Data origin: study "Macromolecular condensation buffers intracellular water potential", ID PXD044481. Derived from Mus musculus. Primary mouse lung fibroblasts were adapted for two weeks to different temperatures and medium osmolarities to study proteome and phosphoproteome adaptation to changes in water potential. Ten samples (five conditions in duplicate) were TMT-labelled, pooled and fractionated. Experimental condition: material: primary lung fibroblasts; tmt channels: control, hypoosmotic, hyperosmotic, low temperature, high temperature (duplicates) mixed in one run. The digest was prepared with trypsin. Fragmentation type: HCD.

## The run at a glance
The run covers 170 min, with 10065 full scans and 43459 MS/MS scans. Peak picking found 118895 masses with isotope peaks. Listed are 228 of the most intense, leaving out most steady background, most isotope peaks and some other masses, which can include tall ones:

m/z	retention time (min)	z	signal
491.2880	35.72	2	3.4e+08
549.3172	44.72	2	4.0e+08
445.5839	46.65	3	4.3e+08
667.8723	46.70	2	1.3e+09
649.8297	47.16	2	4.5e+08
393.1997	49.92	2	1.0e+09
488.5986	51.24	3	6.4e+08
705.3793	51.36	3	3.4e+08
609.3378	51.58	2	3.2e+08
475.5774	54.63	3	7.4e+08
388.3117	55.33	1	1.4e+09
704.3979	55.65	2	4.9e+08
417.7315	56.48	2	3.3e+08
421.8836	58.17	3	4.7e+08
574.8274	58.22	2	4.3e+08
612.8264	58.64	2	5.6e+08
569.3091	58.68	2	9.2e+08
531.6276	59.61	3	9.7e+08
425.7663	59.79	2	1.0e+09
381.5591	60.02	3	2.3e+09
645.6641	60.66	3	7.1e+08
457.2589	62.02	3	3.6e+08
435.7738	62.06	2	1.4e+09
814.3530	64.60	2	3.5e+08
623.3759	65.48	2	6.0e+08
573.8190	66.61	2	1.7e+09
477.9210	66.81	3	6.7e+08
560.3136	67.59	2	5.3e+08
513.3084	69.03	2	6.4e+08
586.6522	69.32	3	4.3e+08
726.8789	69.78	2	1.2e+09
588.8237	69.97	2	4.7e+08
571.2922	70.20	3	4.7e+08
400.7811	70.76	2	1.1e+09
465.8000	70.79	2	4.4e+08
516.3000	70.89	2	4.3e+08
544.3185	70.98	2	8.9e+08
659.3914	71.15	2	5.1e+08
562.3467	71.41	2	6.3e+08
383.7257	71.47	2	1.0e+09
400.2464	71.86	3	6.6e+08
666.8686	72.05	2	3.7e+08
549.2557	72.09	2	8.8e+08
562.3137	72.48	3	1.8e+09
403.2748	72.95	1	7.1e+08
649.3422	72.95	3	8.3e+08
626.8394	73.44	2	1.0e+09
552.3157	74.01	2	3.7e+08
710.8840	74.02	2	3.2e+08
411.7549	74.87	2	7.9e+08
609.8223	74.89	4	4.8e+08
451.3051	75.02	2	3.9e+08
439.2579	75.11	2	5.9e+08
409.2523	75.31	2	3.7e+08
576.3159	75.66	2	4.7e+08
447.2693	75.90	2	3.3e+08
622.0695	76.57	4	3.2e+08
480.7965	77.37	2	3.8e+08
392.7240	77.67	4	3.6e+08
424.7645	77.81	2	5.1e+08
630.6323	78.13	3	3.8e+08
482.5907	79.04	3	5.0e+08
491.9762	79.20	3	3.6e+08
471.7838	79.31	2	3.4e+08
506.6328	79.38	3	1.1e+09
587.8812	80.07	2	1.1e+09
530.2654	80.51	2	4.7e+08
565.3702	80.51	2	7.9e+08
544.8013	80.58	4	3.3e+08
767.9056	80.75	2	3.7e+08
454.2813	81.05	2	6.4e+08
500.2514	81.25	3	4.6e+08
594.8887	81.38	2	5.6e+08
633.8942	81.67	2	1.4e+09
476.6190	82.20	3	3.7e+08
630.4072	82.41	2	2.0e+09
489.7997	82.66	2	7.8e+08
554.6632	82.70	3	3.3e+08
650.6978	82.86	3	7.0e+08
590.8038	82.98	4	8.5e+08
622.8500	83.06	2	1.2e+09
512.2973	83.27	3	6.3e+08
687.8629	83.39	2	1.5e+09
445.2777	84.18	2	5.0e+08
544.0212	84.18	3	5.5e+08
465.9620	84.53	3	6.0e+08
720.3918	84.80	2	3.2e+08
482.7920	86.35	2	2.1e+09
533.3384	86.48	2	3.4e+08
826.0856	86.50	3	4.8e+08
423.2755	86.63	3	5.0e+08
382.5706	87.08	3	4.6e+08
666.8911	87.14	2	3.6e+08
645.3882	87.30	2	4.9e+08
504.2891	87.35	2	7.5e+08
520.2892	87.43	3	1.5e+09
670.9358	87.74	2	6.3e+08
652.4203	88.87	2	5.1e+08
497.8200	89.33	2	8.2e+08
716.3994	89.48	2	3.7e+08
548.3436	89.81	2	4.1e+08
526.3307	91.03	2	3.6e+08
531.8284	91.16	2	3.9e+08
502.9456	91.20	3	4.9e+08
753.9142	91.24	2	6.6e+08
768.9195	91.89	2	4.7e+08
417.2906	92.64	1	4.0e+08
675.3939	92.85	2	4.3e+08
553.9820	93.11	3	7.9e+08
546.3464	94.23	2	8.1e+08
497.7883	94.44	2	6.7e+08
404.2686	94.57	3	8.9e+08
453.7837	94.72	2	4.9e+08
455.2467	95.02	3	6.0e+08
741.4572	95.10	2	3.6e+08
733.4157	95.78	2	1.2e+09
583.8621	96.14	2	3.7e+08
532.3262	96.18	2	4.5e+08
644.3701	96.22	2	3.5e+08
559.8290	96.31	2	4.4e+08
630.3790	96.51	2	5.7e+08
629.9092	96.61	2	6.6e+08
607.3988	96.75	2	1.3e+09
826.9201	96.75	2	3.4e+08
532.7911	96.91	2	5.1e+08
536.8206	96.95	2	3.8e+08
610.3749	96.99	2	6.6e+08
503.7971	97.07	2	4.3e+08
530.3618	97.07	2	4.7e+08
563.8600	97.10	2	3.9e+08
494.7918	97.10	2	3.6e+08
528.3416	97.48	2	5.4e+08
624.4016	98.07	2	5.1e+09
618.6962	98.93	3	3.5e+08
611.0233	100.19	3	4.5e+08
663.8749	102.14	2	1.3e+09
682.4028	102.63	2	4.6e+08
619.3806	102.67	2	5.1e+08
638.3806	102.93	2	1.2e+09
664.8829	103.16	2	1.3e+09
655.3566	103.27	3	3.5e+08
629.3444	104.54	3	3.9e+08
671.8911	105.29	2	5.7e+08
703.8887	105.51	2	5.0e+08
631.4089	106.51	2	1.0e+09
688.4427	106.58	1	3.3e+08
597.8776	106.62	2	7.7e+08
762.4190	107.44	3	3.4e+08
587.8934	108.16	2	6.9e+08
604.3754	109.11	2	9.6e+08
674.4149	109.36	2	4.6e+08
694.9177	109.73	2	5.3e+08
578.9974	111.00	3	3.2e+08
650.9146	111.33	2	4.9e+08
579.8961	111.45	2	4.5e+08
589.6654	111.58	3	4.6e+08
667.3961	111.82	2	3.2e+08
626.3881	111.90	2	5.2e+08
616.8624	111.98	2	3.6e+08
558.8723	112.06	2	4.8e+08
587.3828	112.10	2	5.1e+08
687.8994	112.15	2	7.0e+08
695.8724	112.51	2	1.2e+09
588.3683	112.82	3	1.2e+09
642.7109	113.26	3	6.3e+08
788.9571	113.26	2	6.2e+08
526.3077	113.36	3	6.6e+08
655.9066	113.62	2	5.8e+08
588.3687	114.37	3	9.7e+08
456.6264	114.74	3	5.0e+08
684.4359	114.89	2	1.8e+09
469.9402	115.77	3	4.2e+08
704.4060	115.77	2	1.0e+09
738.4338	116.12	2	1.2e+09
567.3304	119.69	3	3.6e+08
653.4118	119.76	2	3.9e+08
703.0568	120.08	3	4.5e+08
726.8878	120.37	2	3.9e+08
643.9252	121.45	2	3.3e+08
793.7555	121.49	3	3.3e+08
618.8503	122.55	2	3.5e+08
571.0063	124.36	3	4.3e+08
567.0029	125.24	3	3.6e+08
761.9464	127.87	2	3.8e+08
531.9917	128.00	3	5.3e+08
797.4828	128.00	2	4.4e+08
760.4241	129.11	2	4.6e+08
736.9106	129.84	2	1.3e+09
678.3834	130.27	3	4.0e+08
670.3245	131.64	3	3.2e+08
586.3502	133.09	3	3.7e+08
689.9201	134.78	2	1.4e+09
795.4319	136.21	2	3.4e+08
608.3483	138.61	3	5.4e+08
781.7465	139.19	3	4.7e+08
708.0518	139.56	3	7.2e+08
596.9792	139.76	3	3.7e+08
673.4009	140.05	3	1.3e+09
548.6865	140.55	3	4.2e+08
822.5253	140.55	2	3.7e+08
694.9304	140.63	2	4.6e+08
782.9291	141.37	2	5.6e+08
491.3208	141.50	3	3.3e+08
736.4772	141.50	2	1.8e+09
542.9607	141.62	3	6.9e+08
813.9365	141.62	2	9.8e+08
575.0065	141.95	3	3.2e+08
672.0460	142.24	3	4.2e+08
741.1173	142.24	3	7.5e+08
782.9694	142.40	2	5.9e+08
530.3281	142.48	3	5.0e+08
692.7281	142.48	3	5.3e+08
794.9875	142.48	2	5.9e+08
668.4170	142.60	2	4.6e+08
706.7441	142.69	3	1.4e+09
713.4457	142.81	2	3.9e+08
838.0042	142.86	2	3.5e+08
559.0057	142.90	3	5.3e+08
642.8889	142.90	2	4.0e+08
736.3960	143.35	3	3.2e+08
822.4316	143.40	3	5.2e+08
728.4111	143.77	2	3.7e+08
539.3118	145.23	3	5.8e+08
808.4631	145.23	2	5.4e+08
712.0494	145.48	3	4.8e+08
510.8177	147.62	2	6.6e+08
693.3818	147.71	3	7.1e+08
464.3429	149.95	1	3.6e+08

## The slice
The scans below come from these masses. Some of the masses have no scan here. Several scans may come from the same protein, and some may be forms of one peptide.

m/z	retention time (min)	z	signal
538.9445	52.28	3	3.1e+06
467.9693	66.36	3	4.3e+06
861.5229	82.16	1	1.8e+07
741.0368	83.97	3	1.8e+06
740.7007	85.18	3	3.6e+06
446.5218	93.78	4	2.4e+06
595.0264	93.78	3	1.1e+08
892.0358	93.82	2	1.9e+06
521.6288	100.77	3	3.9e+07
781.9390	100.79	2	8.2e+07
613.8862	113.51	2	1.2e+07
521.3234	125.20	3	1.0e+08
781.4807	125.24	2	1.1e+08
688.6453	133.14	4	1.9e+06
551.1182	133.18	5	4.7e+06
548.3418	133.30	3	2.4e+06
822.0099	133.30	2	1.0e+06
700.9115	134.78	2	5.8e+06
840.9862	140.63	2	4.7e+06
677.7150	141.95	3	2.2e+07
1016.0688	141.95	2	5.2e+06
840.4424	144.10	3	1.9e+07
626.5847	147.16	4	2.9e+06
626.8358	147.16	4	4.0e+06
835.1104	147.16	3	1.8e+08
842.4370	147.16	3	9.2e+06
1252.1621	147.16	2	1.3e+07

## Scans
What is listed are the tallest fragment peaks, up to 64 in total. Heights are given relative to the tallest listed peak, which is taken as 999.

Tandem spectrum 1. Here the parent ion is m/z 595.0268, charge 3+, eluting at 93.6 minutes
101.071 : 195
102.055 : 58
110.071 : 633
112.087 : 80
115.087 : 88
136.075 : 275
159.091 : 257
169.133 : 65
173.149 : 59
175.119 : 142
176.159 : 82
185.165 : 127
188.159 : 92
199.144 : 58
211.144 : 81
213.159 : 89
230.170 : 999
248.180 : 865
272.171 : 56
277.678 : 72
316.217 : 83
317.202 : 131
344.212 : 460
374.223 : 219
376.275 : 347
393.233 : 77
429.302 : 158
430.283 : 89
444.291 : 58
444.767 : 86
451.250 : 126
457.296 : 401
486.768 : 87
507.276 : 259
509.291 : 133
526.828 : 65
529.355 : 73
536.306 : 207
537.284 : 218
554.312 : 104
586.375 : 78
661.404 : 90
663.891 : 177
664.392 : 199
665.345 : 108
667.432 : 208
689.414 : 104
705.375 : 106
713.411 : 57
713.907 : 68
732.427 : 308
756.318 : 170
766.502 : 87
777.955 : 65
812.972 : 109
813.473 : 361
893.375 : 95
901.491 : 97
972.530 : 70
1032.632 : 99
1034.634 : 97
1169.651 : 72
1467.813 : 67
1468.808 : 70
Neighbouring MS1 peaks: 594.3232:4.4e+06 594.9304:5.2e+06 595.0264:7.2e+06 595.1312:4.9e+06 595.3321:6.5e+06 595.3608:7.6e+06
Best hit: [TMT6plex]-NLPLVERPVC[Carbamidomethyl]K[TMT6plex]
How sure: 95%
Source protein: Prothrombin (F2, P00735, Bos taurus), a common contaminant
Ion assignments: y1+ 376.275, y2+ 536.306, y4+ 732.427, y5++ 444.767, y6++ 509.291, y9++ 663.891, b1+ 344.212, b2+ 457.296, b4+ 667.432, b5+ 766.502, a1+ 316.217, a2+ 429.302, immonium E 102.055, immonium R-NH3 112.087, whole tag 230.170, y9++ 13C 664.392

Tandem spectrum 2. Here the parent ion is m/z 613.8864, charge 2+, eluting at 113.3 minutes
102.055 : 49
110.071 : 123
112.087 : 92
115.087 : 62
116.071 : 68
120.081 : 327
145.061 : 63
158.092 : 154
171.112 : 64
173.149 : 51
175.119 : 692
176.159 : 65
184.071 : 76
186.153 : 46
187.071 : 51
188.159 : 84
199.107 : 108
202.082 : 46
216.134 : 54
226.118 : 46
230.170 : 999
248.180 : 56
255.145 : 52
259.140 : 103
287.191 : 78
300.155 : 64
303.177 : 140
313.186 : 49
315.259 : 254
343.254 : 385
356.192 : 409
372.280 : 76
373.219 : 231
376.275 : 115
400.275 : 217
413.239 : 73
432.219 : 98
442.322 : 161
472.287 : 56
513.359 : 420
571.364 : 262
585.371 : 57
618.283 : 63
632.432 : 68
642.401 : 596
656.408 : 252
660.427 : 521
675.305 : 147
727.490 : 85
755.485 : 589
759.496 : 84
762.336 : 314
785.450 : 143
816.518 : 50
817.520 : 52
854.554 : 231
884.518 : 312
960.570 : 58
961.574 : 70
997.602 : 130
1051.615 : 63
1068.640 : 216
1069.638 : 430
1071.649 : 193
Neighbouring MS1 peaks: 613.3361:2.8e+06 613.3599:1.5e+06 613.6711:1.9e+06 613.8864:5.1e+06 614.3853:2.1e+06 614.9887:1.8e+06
Best hit: [TMT6plex]-LVEALVPTR
How sure: 99%
Source protein: KN motif and ankyrin repeat domains 1 (Kank1, E9Q238)
Ion assignments: y1+ 175.119, y3+ 373.219, y4+ 472.287, y5+ 585.371, y6+ 656.408, y7+ 785.450, y8+ 884.518, b1+ 343.254, b2+ 442.322, b3+ 571.364, b4+ 642.401, b5+ 755.485, b6+ 854.554, y1-NH3+ 158.092, y2-NH3+ 259.140, y3-NH3+ 356.192, a1+ 315.259, a5+ 727.490, int(PT-CO) 171.112, int(PT) 199.107, int(VEA) 300.155, int(VEAL) 413.239, immonium E 102.055, immonium R-NH3 112.087, whole tag 230.170

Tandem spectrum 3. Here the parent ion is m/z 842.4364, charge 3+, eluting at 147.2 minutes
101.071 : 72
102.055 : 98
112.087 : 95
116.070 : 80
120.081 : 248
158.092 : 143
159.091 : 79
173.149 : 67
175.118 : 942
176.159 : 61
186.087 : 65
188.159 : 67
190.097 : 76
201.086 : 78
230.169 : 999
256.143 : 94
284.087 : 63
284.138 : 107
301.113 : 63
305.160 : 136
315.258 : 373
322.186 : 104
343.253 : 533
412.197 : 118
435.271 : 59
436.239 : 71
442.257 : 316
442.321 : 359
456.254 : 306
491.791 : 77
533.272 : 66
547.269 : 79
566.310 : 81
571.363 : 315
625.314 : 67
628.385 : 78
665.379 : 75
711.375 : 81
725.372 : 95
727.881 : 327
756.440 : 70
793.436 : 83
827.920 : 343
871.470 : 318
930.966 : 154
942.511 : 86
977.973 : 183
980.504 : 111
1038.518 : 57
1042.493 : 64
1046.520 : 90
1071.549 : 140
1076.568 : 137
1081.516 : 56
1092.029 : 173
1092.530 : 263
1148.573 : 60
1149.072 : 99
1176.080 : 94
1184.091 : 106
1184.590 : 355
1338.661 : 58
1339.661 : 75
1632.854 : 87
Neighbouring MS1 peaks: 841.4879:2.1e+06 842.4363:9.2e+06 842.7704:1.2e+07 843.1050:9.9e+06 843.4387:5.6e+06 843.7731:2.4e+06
Best hit: none found

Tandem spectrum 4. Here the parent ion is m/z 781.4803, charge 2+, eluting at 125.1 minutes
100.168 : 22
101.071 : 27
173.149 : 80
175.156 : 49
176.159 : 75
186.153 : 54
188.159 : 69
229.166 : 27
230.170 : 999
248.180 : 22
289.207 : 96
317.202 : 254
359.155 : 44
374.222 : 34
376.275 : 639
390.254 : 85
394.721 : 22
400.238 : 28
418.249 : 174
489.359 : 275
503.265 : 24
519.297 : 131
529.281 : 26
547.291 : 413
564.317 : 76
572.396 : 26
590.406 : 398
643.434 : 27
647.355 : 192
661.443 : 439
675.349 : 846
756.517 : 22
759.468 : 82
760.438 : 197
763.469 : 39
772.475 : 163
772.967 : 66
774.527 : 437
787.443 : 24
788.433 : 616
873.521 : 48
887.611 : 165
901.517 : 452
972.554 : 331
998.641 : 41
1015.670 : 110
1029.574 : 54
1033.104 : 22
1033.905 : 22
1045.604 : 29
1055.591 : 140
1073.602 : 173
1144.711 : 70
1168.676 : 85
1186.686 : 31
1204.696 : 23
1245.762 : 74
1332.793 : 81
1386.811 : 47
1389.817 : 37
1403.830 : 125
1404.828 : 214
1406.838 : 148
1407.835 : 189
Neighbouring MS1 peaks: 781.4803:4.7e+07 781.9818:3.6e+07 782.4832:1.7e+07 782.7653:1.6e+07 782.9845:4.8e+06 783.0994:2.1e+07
Best hit: [TMT6plex]-STEQILATLK[TMT6plex]
How sure: 99%
Source protein: Pre-mRNA-processing factor 19 (Prpf19, Q99KP6)
Ion assignments: y1+ 376.275, y2+ 489.359, y3+ 590.406, y4+ 661.443, y5+ 774.527, y6+ 887.611, y7+ 1015.670, y8+ 1144.711, y9+ 1245.762, b1+ 317.202, b2+ 418.249, b3+ 547.291, b4+ 675.349, b5+ 788.433, b6+ 901.517, b7+ 972.554, b8+ 1073.602, b9+ 1186.686, y3-H2O+ 572.396, y4-H2O+ 643.434, y5-H2O+ 756.517, y7-NH3+ 998.641, b2-H2O+ 400.238, b3-H2O+ 529.281, b8-H2O+ 1055.591, b9-H2O+ 1168.676, a1+ 289.207, a2+ 390.254, a3+ 519.297, a4+ 647.355, a5+ 760.438, a6+ 873.521, a8+ 1045.604, parent-H2O++ 772.475, parent-NH3++ 772.967, int(TEQ) 359.155, immonium Q 101.071, whole tag 230.170

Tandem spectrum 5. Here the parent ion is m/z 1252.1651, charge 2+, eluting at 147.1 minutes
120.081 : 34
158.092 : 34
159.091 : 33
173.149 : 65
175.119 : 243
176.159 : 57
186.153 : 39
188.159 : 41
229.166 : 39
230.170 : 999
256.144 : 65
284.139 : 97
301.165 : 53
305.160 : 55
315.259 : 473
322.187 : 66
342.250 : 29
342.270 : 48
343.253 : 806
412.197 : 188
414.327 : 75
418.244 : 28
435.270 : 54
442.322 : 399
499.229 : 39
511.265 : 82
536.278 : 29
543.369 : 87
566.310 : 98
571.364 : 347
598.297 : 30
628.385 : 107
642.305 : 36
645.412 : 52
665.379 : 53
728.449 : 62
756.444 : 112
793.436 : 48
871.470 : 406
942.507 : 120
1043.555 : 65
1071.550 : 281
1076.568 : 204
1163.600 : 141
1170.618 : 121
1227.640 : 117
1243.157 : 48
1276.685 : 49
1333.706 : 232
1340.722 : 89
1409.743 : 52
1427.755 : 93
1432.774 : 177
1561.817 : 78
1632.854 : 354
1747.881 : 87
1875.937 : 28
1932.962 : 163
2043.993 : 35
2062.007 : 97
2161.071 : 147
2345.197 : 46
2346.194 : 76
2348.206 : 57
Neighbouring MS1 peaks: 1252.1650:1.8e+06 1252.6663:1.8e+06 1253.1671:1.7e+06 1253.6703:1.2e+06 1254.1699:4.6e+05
Best hit: [TMT6plex]-IVEGQDAEVGLSPWQVMLFR
How sure: 99%
Source protein: Prothrombin (F2, P00735, Bos taurus), a common contaminant
Ion assignments: y1+ 175.119, y2+ 322.187, y3+ 435.270, y4+ 566.310, y5+ 665.379, y6+ 793.436, y8+ 1076.568, y9+ 1163.600, y10+ 1276.685, y11+ 1333.706, y12+ 1432.774, y13+ 1561.817, y14+ 1632.854, y15+ 1747.881, y16+ 1875.937, y17+ 1932.962, y18+ 2062.007, y19+ 2161.071, b1+ 343.253, b2+ 442.322, b3+ 571.364, b4+ 628.385, b5+ 756.444, b6+ 871.470, b7+ 942.507, b8+ 1071.550, b9+ 1170.618, b10+ 1227.640, b11+ 1340.722, b12+ 1427.755, y1-NH3+ 158.092, y2-NH3+ 305.160, y3-NH3+ 418.244, y18-H2O+ 2043.993, b12-H2O+ 1409.743, a1+ 315.259, a2+ 414.327, a3+ 543.369, a5+ 728.449, a8+ 1043.555, parent-H2O++ 1243.157, int(PW-CO) 256.144, int(PW) 284.139, int(PWQ) 412.197, int(SPWQ) 499.229, int(PWQV) 511.265, int(PWQVM) 642.305, immonium F 120.081, immonium W 159.091, whole tag 230.170

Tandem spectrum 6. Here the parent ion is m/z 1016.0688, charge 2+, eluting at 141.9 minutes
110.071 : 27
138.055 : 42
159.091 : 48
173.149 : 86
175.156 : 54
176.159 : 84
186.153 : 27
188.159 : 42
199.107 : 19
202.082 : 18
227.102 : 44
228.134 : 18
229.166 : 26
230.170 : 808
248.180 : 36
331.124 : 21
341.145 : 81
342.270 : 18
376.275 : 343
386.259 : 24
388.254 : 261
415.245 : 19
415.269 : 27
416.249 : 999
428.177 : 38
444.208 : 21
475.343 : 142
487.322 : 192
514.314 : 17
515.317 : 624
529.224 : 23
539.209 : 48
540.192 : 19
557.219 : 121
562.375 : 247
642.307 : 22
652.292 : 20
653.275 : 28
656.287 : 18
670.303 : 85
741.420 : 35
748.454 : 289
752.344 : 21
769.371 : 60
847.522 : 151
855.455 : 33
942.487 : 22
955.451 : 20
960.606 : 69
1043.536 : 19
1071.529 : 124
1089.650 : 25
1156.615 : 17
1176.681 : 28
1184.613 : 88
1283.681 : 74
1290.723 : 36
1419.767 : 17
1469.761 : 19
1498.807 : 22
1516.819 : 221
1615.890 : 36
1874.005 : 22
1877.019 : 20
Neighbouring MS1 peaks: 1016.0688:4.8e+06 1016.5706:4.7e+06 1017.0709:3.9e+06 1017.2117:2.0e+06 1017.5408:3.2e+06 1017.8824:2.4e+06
Best hit: [TMT6plex]-WVPENSEIVWSVK[TMT6plex]
How sure: 99%
Source protein: AP-1 complex subunit mu-1 (Ap1m1, P35585)
Ion assignments: y1+ 376.275, y2+ 475.343, y3+ 562.375, y4+ 748.454, y5+ 847.522, y6+ 960.606, y7+ 1089.650, y8+ 1176.681, y9+ 1290.723, y10+ 1419.767, y11+ 1516.819, y12+ 1615.890, b1+ 416.249, b2+ 515.317, b5+ 855.455, b6+ 942.487, b7+ 1071.529, b8+ 1184.613, b9+ 1283.681, b10+ 1469.761, y11-H2O+ 1498.807, a1+ 388.254, a2+ 487.322, a7+ 1043.536, a8+ 1156.615, int(PE-CO) 199.107, int(NS) 202.082, int(PE) 227.102, int(ENS) 331.124, int(PEN) 341.145, int(PENS) 428.177, int(NSEI) 444.208, int(PENSE) 557.219, int(PENSEI) 670.303, immonium W 159.091, whole tag 230.170

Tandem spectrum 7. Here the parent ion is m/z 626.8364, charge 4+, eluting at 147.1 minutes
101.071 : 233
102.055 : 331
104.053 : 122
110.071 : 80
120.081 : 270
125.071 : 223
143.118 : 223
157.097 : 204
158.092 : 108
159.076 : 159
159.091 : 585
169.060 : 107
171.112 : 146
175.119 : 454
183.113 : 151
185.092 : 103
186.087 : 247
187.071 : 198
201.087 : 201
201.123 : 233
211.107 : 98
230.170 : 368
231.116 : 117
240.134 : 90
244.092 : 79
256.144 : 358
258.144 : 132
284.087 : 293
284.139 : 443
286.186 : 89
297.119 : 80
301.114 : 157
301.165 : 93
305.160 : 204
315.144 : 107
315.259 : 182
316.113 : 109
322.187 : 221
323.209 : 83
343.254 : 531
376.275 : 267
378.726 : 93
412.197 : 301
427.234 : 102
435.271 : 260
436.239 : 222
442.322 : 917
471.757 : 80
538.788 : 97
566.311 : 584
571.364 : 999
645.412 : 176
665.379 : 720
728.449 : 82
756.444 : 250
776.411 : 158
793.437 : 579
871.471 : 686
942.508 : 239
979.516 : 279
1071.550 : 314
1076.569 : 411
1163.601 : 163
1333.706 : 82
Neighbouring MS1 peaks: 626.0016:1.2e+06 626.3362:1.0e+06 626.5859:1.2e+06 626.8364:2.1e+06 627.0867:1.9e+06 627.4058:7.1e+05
Best hit: [TMT6plex]-IVEGQDAEVGLSPWQVMLFR via the M+1 peak
How sure: 99%
Source protein: Prothrombin (F2, P00735, Bos taurus), a common contaminant
Ion assignments: y1+ 175.119, y2+ 322.187, y3+ 435.271, y4+ 566.311, y5+ 665.379, y6+ 793.437, y7+ 979.516, y8+ 1076.569, y8++ 538.788, y9+ 1163.601, y11+ 1333.706, b1+ 343.254, b2+ 442.322, b3+ 571.364, b5+ 756.444, b6+ 871.471, b7+ 942.508, b8+ 1071.550, y1-NH3+ 158.092, y2-NH3+ 305.160, y6-NH3+ 776.411, a1+ 315.259, a5+ 728.449, int(GL-CO) 143.118, int(VG) 157.097, int(EG-CO) 159.076, int(EG-H2O) 169.060, int(GL) 171.112, int(LS-H2O) 183.113, int(SP) 185.092, int(GQ) 186.087, int(EG) 187.071, int(AE) 201.087, int(LS) 201.123, int(VM) 231.116, int(GLS-H2O) 240.134, int(QD) 244.092, int(PW-CO) 256.144, int(GLS) 258.144, int(PW) 284.139, int(GQD) 301.114, int(WQ) 315.144, int(DAE) 316.113, int(PWQ) 412.197, immonium Q 101.071, immonium E 102.055, immonium M 104.053, immonium F 120.081, immonium W 159.091, whole tag 230.170

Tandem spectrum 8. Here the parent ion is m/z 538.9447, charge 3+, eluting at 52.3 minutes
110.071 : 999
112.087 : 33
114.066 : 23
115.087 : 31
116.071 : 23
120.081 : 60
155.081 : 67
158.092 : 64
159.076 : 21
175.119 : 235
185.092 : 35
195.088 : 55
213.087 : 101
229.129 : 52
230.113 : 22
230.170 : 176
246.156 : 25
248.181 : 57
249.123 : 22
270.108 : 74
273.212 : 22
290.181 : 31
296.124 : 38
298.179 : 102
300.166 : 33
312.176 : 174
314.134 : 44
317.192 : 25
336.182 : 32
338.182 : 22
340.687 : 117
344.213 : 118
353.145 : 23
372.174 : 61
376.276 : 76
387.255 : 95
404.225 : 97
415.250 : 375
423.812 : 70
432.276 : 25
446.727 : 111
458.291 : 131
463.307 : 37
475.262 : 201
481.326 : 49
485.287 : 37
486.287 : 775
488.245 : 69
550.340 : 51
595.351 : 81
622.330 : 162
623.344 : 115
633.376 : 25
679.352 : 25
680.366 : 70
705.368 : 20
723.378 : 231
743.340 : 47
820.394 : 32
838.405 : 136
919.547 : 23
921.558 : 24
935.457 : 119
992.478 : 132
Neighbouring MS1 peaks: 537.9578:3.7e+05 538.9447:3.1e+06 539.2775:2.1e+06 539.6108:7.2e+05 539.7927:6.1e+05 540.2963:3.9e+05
Best hit: [TMT6plex]-NAAHGPDTFASAAR
How sure: 99%
Source protein: Nucleoside diphosphate kinase homolog 7 (Nme7, Q9QXL8)
Ion assignments: y1+ 175.119, y2+ 246.156, y3+ 317.192, y4+ 404.225, y5+ 475.262, y6+ 622.330, y7+ 723.378, y8+ 838.405, y9+ 935.457, y10+ 992.478, b1+ 344.213, b2+ 415.250, b3+ 486.287, b4+ 623.344, b4++ 312.176, b5+ 680.366, b5++ 340.687, b7++ 446.727, y1-NH3+ 158.092, y2-NH3+ 229.129, y3-NH3+ 300.166, y7-H2O+ 705.368, y8-H2O+ 820.394, b8-H2O++ 488.245, a2+ 387.255, a3+ 458.291, a4+ 595.351, int(GP) 155.081, int(AS) 159.076, int(PD-CO) 185.092, int(HG) 195.088, int(PD) 213.087, int(ASA) 230.113, int(TF) 249.123, int(GPD) 270.108, int(PDT-H2O) 296.124, int(PDT) 314.134, immonium H 110.071, immonium R-NH3 112.087, immonium F 120.081, whole tag 230.170

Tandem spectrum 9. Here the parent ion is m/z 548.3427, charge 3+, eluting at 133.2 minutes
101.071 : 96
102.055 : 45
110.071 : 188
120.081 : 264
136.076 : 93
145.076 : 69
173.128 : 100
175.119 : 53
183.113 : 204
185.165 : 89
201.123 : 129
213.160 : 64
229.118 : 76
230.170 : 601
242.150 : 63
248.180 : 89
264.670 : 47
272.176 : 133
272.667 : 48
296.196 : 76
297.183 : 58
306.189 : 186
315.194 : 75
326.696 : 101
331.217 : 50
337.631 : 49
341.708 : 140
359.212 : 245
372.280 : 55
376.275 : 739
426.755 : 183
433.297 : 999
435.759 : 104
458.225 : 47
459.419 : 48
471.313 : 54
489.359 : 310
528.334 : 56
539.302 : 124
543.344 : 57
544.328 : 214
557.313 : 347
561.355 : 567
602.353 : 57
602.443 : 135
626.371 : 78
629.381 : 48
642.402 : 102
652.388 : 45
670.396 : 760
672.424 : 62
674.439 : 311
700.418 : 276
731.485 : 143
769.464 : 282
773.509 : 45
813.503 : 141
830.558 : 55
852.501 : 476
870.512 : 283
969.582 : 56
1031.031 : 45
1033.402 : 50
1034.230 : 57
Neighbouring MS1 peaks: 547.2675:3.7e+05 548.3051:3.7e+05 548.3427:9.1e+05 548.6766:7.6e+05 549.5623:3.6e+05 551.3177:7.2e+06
Best hit: [TMT6plex]-EPTLVTVLQGK[TMT6plex]
How sure: 99%
Source protein: HECT-type E3 ubiquitin transferase (Herc1, E9PZP8)
Ion assignments: y1+ 376.275, y2+ 433.297, y3+ 561.355, y4+ 674.439, y5+ 773.509, b1+ 359.212, b3+ 557.313, b4+ 670.396, b5+ 769.464, b6+ 870.512, b7+ 969.582, y3-H2O+ 543.344, y3-NH3+ 544.328, y3-NH3++ 272.667, b3-H2O+ 539.302, b4-H2O+ 652.388, b6-H2O+ 852.501, a1+ 331.217, a4+ 642.402, int(VT-CO) 173.128, int(VT-H2O) 183.113, int(LV-CO) 185.165, int(VT) 201.123, int(LV) 213.160, int(LQ) 242.150, immonium Q 101.071, immonium E 102.055, whole tag 230.170

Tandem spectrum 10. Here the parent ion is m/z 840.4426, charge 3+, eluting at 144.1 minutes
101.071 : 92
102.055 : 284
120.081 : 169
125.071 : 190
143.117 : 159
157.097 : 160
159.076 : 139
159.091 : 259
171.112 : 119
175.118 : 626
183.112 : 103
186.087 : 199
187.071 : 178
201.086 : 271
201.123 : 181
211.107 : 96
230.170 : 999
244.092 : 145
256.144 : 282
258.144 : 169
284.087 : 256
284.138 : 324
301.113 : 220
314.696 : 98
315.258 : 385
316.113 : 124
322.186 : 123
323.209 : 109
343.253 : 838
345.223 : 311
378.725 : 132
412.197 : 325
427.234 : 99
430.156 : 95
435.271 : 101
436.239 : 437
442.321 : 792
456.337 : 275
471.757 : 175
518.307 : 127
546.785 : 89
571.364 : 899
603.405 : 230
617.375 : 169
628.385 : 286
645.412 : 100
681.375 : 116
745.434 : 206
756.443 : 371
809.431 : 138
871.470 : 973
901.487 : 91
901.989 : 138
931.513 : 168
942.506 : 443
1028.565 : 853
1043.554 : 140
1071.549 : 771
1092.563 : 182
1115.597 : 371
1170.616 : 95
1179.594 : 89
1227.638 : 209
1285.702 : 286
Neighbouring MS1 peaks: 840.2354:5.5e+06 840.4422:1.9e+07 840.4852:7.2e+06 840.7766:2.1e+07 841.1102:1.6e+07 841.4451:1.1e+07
Relative to scan 5, the neutral mass is about 15.99 Da heavier. The peaks in common include scan 5's b6+, b7+, b8+, b9+, b10+, y1+, y2+ and y3+. Moved by the same mass: scan 5's y5+ to 681.375, y6+ to 809.431, y8+ to 1092.563, y9+ to 1179.594.
Best hit: [TMT6plex]-IVEGQDAEVGLSPWQVM[Oxidation]LFR
How sure: 99%
Source protein: Prothrombin (F2, P00735, Bos taurus), a common contaminant
Ion assignments: y1+ 175.118, y2+ 322.186, y3+ 435.271, y5+ 681.375, y6+ 809.431, y8+ 1092.563, y8++ 546.785, y9+ 1179.594, b1+ 343.253, b2+ 442.321, b3+ 571.364, b4+ 628.385, b5+ 756.443, b6+ 871.470, b7+ 942.506, b8+ 1071.549, b9+ 1170.616, b10+ 1227.638, y4-CH4SO+ 518.307, y5-CH4SO+ 617.375, y6-CH4SO+ 745.434, y7-CH4SO+ 931.513, y8-CH4SO+ 1028.565, y9-CH4SO+ 1115.597, y11-CH4SO+ 1285.702, a1+ 315.258, a8+ 1043.554, int(GL-CO) 143.117, int(VG) 157.097, int(EG-CO) 159.076, int(GL) 171.112, int(LS-H2O) 183.112, int(GQ) 186.087, int(EG) 187.071, int(AE) 201.086, int(LS) 201.123, int(QD) 244.092, int(PW-CO) 256.144, int(GLS) 258.144, int(PW) 284.138, int(GQD) 301.113, int(DAE) 316.113, int(PWQ) 412.197, int(EGQD) 430.156, immonium Q 101.071, immonium E 102.055, immonium F 120.081, immonium W 159.091, whole tag 230.170

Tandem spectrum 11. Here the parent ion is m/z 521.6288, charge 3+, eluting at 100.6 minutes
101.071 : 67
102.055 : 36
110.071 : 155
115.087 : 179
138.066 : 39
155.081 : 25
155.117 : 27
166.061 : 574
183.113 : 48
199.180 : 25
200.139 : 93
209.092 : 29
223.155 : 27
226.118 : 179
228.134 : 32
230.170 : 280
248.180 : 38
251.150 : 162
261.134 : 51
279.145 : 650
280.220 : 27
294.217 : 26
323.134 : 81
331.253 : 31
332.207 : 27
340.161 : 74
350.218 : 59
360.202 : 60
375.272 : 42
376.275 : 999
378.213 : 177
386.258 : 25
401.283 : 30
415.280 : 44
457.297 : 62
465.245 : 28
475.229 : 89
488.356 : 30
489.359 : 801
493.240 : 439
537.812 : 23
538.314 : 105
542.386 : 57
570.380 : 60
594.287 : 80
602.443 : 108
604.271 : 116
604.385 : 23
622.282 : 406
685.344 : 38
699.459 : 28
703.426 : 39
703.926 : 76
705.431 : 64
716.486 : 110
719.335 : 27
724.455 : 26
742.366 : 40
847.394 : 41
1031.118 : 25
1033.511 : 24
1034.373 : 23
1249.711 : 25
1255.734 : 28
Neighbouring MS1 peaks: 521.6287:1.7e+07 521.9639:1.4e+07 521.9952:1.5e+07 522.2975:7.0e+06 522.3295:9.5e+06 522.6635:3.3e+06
Best hit: [TMT6plex]-LGGLPGPGPMANPR
How sure: 90%
Source protein: Decreased expression in renal and prostate cancer protein (Derpc, P0CG14)
Ion assignments: y6+ 685.344, y7+ 742.366, b3+ 457.297, b4+ 570.380, b6+ 724.455, a4+ 542.386, whole tag 230.170

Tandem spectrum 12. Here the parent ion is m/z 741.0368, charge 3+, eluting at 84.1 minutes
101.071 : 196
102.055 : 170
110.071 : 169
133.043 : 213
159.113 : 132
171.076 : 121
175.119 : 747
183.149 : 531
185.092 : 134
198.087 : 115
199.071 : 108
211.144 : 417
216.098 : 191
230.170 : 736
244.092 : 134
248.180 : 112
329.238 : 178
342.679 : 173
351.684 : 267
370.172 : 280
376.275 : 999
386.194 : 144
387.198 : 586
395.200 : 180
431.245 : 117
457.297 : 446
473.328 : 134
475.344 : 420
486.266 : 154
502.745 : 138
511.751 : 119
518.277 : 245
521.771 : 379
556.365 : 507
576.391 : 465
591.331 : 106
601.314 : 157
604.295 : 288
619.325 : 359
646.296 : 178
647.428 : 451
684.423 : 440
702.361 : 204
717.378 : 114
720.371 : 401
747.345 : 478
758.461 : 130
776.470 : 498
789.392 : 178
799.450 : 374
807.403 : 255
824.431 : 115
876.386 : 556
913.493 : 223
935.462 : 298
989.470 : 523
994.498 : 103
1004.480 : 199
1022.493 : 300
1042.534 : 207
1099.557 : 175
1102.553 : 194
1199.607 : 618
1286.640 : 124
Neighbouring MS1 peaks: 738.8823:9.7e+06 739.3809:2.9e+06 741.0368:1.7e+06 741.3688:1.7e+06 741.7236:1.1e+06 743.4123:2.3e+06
Best hit: [TMT6plex]-SGGSTTSQSPLLETC[Carbamidomethyl]VPDR
How sure: 99%
Source protein: Prothrombin (F2, P00735, Bos taurus), a common contaminant
Ion assignments: y1+ 175.119, y3+ 387.198, y4+ 486.266, y5+ 646.296, y6+ 747.345, y7+ 876.386, y8+ 989.470, y9+ 1102.553, y10+ 1199.607, y11+ 1286.640, b3+ 431.245, b4+ 518.277, b5+ 619.325, b6+ 720.371, b7+ 807.403, b8+ 935.462, b9+ 1022.493, y3-NH3+ 370.172, b5-H2O+ 601.314, b6-H2O+ 702.361, b7-H2O+ 789.392, b9-H2O+ 1004.480, a5+ 591.331, a9+ 994.498, immonium Q 101.071, immonium E 102.055, immonium C(cam) 133.043, whole tag 230.170

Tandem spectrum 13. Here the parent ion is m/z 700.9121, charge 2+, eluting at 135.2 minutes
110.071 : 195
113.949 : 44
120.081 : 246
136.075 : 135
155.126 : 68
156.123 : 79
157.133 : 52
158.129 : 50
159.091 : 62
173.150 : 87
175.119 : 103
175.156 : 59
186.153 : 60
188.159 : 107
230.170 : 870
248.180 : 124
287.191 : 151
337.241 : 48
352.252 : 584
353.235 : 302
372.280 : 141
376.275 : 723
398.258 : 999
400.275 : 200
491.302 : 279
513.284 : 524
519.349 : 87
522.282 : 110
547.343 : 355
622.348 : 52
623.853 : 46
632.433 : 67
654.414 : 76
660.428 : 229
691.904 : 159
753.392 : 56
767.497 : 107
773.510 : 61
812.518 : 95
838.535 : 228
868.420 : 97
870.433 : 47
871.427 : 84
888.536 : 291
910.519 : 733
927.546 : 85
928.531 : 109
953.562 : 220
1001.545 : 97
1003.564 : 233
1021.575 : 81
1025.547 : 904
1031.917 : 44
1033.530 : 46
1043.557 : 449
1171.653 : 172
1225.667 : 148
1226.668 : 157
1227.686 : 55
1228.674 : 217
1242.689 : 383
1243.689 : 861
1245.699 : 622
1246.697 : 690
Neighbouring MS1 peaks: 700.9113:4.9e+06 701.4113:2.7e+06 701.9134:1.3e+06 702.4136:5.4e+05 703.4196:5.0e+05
Best hit: [TMT6plex]-GLFIIDDK[TMT6plex] + a sodium ion in place of a proton (+21.982 Da) (site open)
How sure: 90%
Source protein: Peroxiredoxin-4 (Prdx4, O08807) (or a close relative)
Ion assignments: y1+ 376.275, y2+ 491.302, y6+ 1001.545, b1+ 287.191, b2+ 400.275, b3+ 547.343, b4+ 660.428, b5+ 773.510, b6+ 910.519, b7+ 1025.547, a2+ 372.280, a3+ 519.349, a4+ 632.433, parent-H2O++ 691.904, immonium F 120.081, whole tag 230.170

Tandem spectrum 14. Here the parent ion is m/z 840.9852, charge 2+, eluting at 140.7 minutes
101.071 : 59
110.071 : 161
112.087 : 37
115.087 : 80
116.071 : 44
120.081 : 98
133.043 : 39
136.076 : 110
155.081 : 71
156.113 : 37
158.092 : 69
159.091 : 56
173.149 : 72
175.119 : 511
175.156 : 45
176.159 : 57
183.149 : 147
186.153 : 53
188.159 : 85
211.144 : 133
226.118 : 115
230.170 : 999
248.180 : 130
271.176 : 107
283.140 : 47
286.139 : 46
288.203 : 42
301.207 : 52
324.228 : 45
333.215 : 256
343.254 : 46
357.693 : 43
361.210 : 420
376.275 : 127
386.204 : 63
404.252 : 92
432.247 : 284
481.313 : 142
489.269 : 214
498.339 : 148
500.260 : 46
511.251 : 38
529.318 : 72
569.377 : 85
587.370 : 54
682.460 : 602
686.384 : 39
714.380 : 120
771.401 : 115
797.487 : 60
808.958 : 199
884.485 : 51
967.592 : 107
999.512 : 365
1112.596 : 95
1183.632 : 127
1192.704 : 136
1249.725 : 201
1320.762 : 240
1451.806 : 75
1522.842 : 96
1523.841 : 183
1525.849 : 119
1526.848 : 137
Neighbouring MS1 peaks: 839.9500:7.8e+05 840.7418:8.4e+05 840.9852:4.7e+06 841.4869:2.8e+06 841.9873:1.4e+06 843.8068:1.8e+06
Best hit: [TMT6plex]-MAGPQGLDLAPILR
How sure: 99%
Source protein: Decreased expression in renal and prostate cancer protein (Derpc, P0CG14)
Ion assignments: y1+ 175.119, y2+ 288.203, y4+ 498.339, y5+ 569.377, y6+ 682.460, y7+ 797.487, y9+ 967.592, y11+ 1192.704, y12+ 1249.725, y13+ 1320.762, b1+ 361.210, b2+ 432.247, b3+ 489.269, b5+ 714.380, b6+ 771.401, b7+ 884.485, b8+ 999.512, b9+ 1112.596, b10+ 1183.632, y1-NH3+ 158.092, y2-NH3+ 271.176, y4-NH3+ 481.313, a1+ 333.215, a2+ 404.252, a5+ 686.384, int(GP) 155.081, int(PI-CO) 183.149, int(PI) 211.144, int(PQ) 226.118, int(GPQ) 283.140, int(GLD) 286.139, int(PIL) 324.228, int(PQGLD) 511.251, immonium Q 101.071, immonium R-NH3 112.087, whole tag 230.170

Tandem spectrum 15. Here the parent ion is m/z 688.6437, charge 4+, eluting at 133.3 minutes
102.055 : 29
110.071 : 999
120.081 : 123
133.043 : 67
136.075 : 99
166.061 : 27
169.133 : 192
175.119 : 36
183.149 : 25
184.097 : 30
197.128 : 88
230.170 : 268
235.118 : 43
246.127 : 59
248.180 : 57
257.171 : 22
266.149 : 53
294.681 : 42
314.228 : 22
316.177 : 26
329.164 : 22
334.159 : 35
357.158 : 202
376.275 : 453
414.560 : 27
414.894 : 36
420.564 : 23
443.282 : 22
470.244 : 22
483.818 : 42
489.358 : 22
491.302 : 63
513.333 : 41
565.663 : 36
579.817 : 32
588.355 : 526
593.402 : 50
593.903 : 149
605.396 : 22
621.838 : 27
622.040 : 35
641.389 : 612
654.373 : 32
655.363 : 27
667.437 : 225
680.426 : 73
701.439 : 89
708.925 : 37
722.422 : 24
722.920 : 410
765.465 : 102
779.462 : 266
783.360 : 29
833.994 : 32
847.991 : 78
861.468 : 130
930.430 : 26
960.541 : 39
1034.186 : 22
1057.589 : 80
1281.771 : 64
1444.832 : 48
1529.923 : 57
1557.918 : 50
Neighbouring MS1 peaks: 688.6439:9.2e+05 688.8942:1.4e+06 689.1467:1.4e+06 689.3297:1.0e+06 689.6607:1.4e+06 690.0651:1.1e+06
Best hit: LK[TMT6plex]RPIELSDYIHPVC[Carbamidomethyl]LPDK[TMT6plex]
How sure: 99%
Source protein: Prothrombin (F2, P00735, Bos taurus), a common contaminant
Ion assignments: y1+ 376.275, y2+ 491.302, y3+ 588.355, y3++ 294.681, y4+ 701.439, y5+ 861.468, y6+ 960.541, y7+ 1057.589, y9++ 654.373, b3++ 314.228, b6++ 483.818, b9+ 1281.771, b9++ 641.389, b10+ 1444.832, b10++ 722.920, b11+ 1557.918, b11++ 779.462, b12++ 847.991, b12+++ 565.663, a11+ 1529.923, int(PV-CO) 169.133, int(PV) 197.128, int(HP) 235.118, int(PVC[Carbamidomethyl]) 357.158, int(PVC[Carbamidomethyl]L) 470.244, immonium E 102.055, immonium H 110.071, immonium C(cam) 133.043, immonium Y 136.075, whole tag 230.170

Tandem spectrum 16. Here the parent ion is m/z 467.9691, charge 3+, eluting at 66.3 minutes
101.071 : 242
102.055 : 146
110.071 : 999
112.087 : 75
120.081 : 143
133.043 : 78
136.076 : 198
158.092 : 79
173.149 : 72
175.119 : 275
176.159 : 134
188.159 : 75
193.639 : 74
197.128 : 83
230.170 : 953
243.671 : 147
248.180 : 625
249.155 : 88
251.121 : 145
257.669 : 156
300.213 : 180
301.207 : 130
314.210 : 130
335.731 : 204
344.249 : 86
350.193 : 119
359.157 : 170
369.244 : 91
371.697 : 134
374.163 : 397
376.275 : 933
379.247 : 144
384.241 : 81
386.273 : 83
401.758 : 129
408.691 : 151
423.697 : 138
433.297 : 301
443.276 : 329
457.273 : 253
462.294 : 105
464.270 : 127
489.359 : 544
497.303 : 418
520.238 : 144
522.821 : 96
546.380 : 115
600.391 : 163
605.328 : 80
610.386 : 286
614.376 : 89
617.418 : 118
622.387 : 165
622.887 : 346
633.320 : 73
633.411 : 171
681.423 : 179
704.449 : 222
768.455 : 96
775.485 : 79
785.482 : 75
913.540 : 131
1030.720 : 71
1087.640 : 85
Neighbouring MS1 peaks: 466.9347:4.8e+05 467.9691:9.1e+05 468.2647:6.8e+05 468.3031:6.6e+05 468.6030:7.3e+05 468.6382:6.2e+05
Best hit: [TMT6plex]-RQLASQLK[TMT6plex]
How sure: 99%
Source protein: KN motif and ankyrin repeat domains 1 (Kank1, E9Q238)
Ion assignments: y1+ 376.275, y2+ 489.359, y3+ 617.418, y4+ 704.449, y5+ 775.485, b1+ 386.273, b1++ 193.639, b2++ 257.669, b3++ 314.210, b5+ 785.482, b6+ 913.540, b6++ 457.273, y3-NH3+ 600.391, b2-NH3+ 497.303, b2-NH3++ 249.155, b3-NH3+ 610.386, b4-NH3+ 681.423, b5-NH3+ 768.455, b5-H2O++ 384.241, parent-NH3+++ 462.294, immonium Q 101.071, immonium R-NH3 112.087, whole tag 230.170

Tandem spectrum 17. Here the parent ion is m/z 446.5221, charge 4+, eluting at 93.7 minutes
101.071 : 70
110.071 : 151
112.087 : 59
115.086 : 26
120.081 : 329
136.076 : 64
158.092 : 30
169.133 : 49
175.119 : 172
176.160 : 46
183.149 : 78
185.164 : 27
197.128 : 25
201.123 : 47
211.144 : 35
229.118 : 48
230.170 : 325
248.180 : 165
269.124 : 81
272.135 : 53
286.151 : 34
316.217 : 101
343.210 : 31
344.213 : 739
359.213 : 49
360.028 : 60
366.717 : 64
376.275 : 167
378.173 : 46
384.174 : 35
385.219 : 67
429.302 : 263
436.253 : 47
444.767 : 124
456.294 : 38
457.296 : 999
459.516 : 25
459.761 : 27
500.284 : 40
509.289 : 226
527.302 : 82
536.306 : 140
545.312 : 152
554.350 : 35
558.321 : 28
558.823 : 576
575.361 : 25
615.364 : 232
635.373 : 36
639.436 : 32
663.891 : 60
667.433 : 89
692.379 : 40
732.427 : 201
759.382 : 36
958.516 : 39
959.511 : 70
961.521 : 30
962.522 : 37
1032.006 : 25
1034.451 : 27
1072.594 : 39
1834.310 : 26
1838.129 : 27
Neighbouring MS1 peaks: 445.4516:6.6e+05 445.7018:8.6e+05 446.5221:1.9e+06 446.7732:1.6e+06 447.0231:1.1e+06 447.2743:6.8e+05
The same neutral mass as scan 1, in a different charge state and at about the same time. The peaks in common include that scan's b2+, b4+, y1+, y2+, y4+, y5++, y6++ and y9++.
Best hit: [TMT6plex]-NLPLVERPVC[Carbamidomethyl]K[TMT6plex]
How sure: 95%
Source protein: Prothrombin (F2, P00735, Bos taurus), a common contaminant
Ion assignments: y1+ 376.275, y2+ 536.306, y3+ 635.373, y4+ 732.427, y4++ 366.717, y5++ 444.767, y6++ 509.289, y7++ 558.823, y8++ 615.364, y9++ 663.891, b1+ 344.213, b2+ 457.296, b3+ 554.350, b4+ 667.433, y5-NH3++ 436.253, y6-H2O++ 500.284, a1+ 316.217, a2+ 429.302, a4+ 639.436, int(PV-CO) 169.133, int(LP-CO) 183.149, int(PV) 197.128, int(VE-CO) 201.123, int(LP) 211.144, int(VE) 229.118, int(ER) 286.151, int(VER) 385.219, immonium R-NH3 112.087, whole tag 230.170

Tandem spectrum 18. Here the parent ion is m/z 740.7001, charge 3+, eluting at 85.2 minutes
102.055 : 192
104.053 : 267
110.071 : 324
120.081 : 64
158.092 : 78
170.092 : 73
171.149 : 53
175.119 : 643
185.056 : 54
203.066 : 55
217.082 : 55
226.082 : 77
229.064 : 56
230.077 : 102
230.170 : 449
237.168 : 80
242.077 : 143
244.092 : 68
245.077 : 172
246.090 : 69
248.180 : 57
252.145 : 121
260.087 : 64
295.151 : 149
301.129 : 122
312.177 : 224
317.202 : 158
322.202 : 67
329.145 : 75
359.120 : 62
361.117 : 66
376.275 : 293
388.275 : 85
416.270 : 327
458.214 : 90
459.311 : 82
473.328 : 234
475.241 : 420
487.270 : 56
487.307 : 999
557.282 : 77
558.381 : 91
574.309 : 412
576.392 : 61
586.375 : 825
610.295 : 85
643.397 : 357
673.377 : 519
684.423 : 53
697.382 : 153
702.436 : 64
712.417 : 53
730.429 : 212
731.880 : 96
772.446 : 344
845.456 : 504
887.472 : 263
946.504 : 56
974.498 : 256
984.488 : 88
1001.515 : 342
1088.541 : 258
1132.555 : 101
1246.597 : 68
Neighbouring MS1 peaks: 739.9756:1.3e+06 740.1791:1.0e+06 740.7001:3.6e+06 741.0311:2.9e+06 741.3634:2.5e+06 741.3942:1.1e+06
Best hit: [TMT6plex]-SVAVGSDENMNDVVVYHR
How sure: 99%
Source protein: KN motif and ankyrin repeat domains 1 (Kank1, E9Q238)
Ion assignments: y1+ 175.119, y2+ 312.177, y3+ 475.241, y4+ 574.309, y5+ 673.377, y6+ 772.446, y7+ 887.472, y8+ 1001.515, y9+ 1132.555, y10+ 1246.597, b1+ 317.202, b2+ 416.270, b3+ 487.307, b4+ 586.375, b5+ 643.397, b6+ 730.429, b7+ 845.456, b8+ 974.498, b9+ 1088.541, y1-NH3+ 158.092, y2-NH3+ 295.151, y3-NH3+ 458.214, y4-NH3+ 557.282, y8-NH3+ 984.488, b6-H2O+ 712.417, a2+ 388.275, a3+ 459.311, a4+ 558.381, a6+ 702.436, a8+ 946.504, int(SD-H2O) 185.056, int(SD) 203.066, int(DE-CO) 217.082, int(EN-H2O) 226.082, int(ND) 230.077, int(GSD-H2O) 242.077, int(EN) 244.092, int(DE) 245.077, int(NM) 246.090, int(GSD) 260.087, int(YH) 301.129, int(NDV) 329.145, int(DEN) 359.120, int(MND) 361.117, immonium E 102.055, immonium M 104.053, immonium H 110.071, whole tag 230.170

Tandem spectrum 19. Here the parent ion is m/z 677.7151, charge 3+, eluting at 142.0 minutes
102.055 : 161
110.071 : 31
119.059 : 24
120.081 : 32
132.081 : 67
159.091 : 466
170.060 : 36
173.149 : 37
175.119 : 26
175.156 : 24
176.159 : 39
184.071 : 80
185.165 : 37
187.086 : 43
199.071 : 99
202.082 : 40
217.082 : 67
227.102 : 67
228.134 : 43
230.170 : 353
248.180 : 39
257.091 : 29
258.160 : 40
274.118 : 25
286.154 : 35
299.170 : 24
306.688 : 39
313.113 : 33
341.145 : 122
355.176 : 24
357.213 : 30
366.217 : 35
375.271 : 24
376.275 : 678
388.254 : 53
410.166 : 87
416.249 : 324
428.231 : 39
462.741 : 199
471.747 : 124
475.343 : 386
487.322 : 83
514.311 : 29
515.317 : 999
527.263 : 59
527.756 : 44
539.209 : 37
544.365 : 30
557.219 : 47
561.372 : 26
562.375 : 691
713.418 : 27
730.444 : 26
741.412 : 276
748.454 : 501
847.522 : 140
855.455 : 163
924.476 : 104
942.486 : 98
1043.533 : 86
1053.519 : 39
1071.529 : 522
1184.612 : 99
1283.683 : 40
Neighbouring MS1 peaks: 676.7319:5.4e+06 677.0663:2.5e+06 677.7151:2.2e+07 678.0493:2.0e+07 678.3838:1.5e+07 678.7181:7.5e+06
Same neutral mass as scan 6, in a different charge state and at about the same time. Recurring here: scan 6's b7+, b8+, b9+, y1+, y2+, y3+, y4+ and y5+.
Best hit: [TMT6plex]-WVPENSEIVWSVK[TMT6plex]
How sure: 99%
Source protein: AP-1 complex subunit mu-1 (Ap1m1, P35585)
Ion assignments: y1+ 376.275, y2+ 475.343, y3+ 562.375, y4+ 748.454, y5+ 847.522, b1+ 416.249, b2+ 515.317, b4+ 741.412, b5+ 855.455, b6+ 942.486, b7+ 1071.529, b8+ 1184.612, b9+ 1283.683, y3-H2O+ 544.365, y4-H2O+ 730.444, y4-NH3++ 366.217, b6-H2O+ 924.476, b7-H2O+ 1053.519, a1+ 388.254, a2+ 487.322, a4+ 713.418, a7+ 1043.533, int(NS-H2O) 184.071, int(SE-H2O) 199.071, int(NS) 202.082, int(SE) 217.082, int(PE) 227.102, int(VW-CO) 258.160, int(WS) 274.118, int(VW) 286.154, int(PEN) 341.145, int(PENSE) 557.219, immonium E 102.055, immonium W 159.091, whole tag 230.170

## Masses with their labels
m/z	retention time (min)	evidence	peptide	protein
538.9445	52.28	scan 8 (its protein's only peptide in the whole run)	[TMT6plex]-NAAHGPDTFASAAR	Nme7 (rests on one peptide)
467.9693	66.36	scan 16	[TMT6plex]-RQLASQLK[TMT6plex]	Kank1
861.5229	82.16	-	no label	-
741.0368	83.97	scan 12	[TMT6plex]-SGGSTTSQSPLLETC[Carbamidomethyl]VPDR	F2 of Bos taurus, a contaminant
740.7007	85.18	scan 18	[TMT6plex]-SVAVGSDENMNDVVVYHR	Kank1
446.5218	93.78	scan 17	[TMT6plex]-NLPLVERPVC[Carbamidomethyl]K[TMT6plex]	F2 of Bos taurus, a contaminant
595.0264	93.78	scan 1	[TMT6plex]-NLPLVERPVC[Carbamidomethyl]K[TMT6plex]	F2 of Bos taurus, a contaminant
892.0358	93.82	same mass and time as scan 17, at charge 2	[TMT6plex]-NLPLVERPVC[Carbamidomethyl]K[TMT6plex]	F2 of Bos taurus, a contaminant
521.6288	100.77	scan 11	[TMT6plex]-LGGLPGPGPMANPR	Derpc
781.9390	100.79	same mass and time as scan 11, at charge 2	[TMT6plex]-LGGLPGPGPMANPR	Derpc
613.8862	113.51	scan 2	[TMT6plex]-LVEALVPTR	Kank1
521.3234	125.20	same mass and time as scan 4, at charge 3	[TMT6plex]-STEQILATLK[TMT6plex]	Prpf19
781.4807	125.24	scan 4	[TMT6plex]-STEQILATLK[TMT6plex]	Prpf19
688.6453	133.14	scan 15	LK[TMT6plex]RPIELSDYIHPVC[Carbamidomethyl]LPDK[TMT6plex]	F2 of Bos taurus, a contaminant
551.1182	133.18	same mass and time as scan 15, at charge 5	LK[TMT6plex]RPIELSDYIHPVC[Carbamidomethyl]LPDK[TMT6plex]	F2 of Bos taurus, a contaminant
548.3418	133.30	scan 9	[TMT6plex]-EPTLVTVLQGK[TMT6plex]	Herc1
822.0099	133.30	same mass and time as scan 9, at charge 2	[TMT6plex]-EPTLVTVLQGK[TMT6plex]	Herc1
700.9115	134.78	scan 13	[TMT6plex]-GLFIIDDK[TMT6plex] with a sodium ion in place of a proton (+21.982 Da); the site is not settled	Prdx4 (or a close relative)
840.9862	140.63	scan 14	[TMT6plex]-MAGPQGLDLAPILR	Derpc
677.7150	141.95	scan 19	[TMT6plex]-WVPENSEIVWSVK[TMT6plex]	Ap1m1
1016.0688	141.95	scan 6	[TMT6plex]-WVPENSEIVWSVK[TMT6plex]	Ap1m1
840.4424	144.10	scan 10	[TMT6plex]-IVEGQDAEVGLSPWQVM[Oxidation]LFR	F2 of Bos taurus, a contaminant
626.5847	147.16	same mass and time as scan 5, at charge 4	[TMT6plex]-IVEGQDAEVGLSPWQVMLFR	F2 of Bos taurus, a contaminant
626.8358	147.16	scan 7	[TMT6plex]-IVEGQDAEVGLSPWQVMLFR via the M+1 peak	F2 of Bos taurus, a contaminant
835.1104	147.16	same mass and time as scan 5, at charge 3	[TMT6plex]-IVEGQDAEVGLSPWQVMLFR	F2 of Bos taurus, a contaminant
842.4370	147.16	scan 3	no label	-
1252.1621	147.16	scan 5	[TMT6plex]-IVEGQDAEVGLSPWQVMLFR	F2 of Bos taurus, a contaminant

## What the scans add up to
- Scans 1, 5, 7, 10, 12, 15 and 17: 4 peptides of Prothrombin (F2, P00735, Bos taurus), a common contaminant. These scans cover residues 200-218, 367-386, 471-489 and 530-540 of its 625 residues.
- Scans 2, 16 and 18: 3 peptides of KN motif and ankyrin repeat domains 1 (Kank1, E9Q238). These scans cover residues 299-306, 405-422 and 520-528 of its 1360 residues.
- Scans 11 and 14: 2 peptides of Decreased expression in renal and prostate cancer protein (Derpc, P0CG14). These scans cover residues 139-152 and 271-284 of its 533 residues.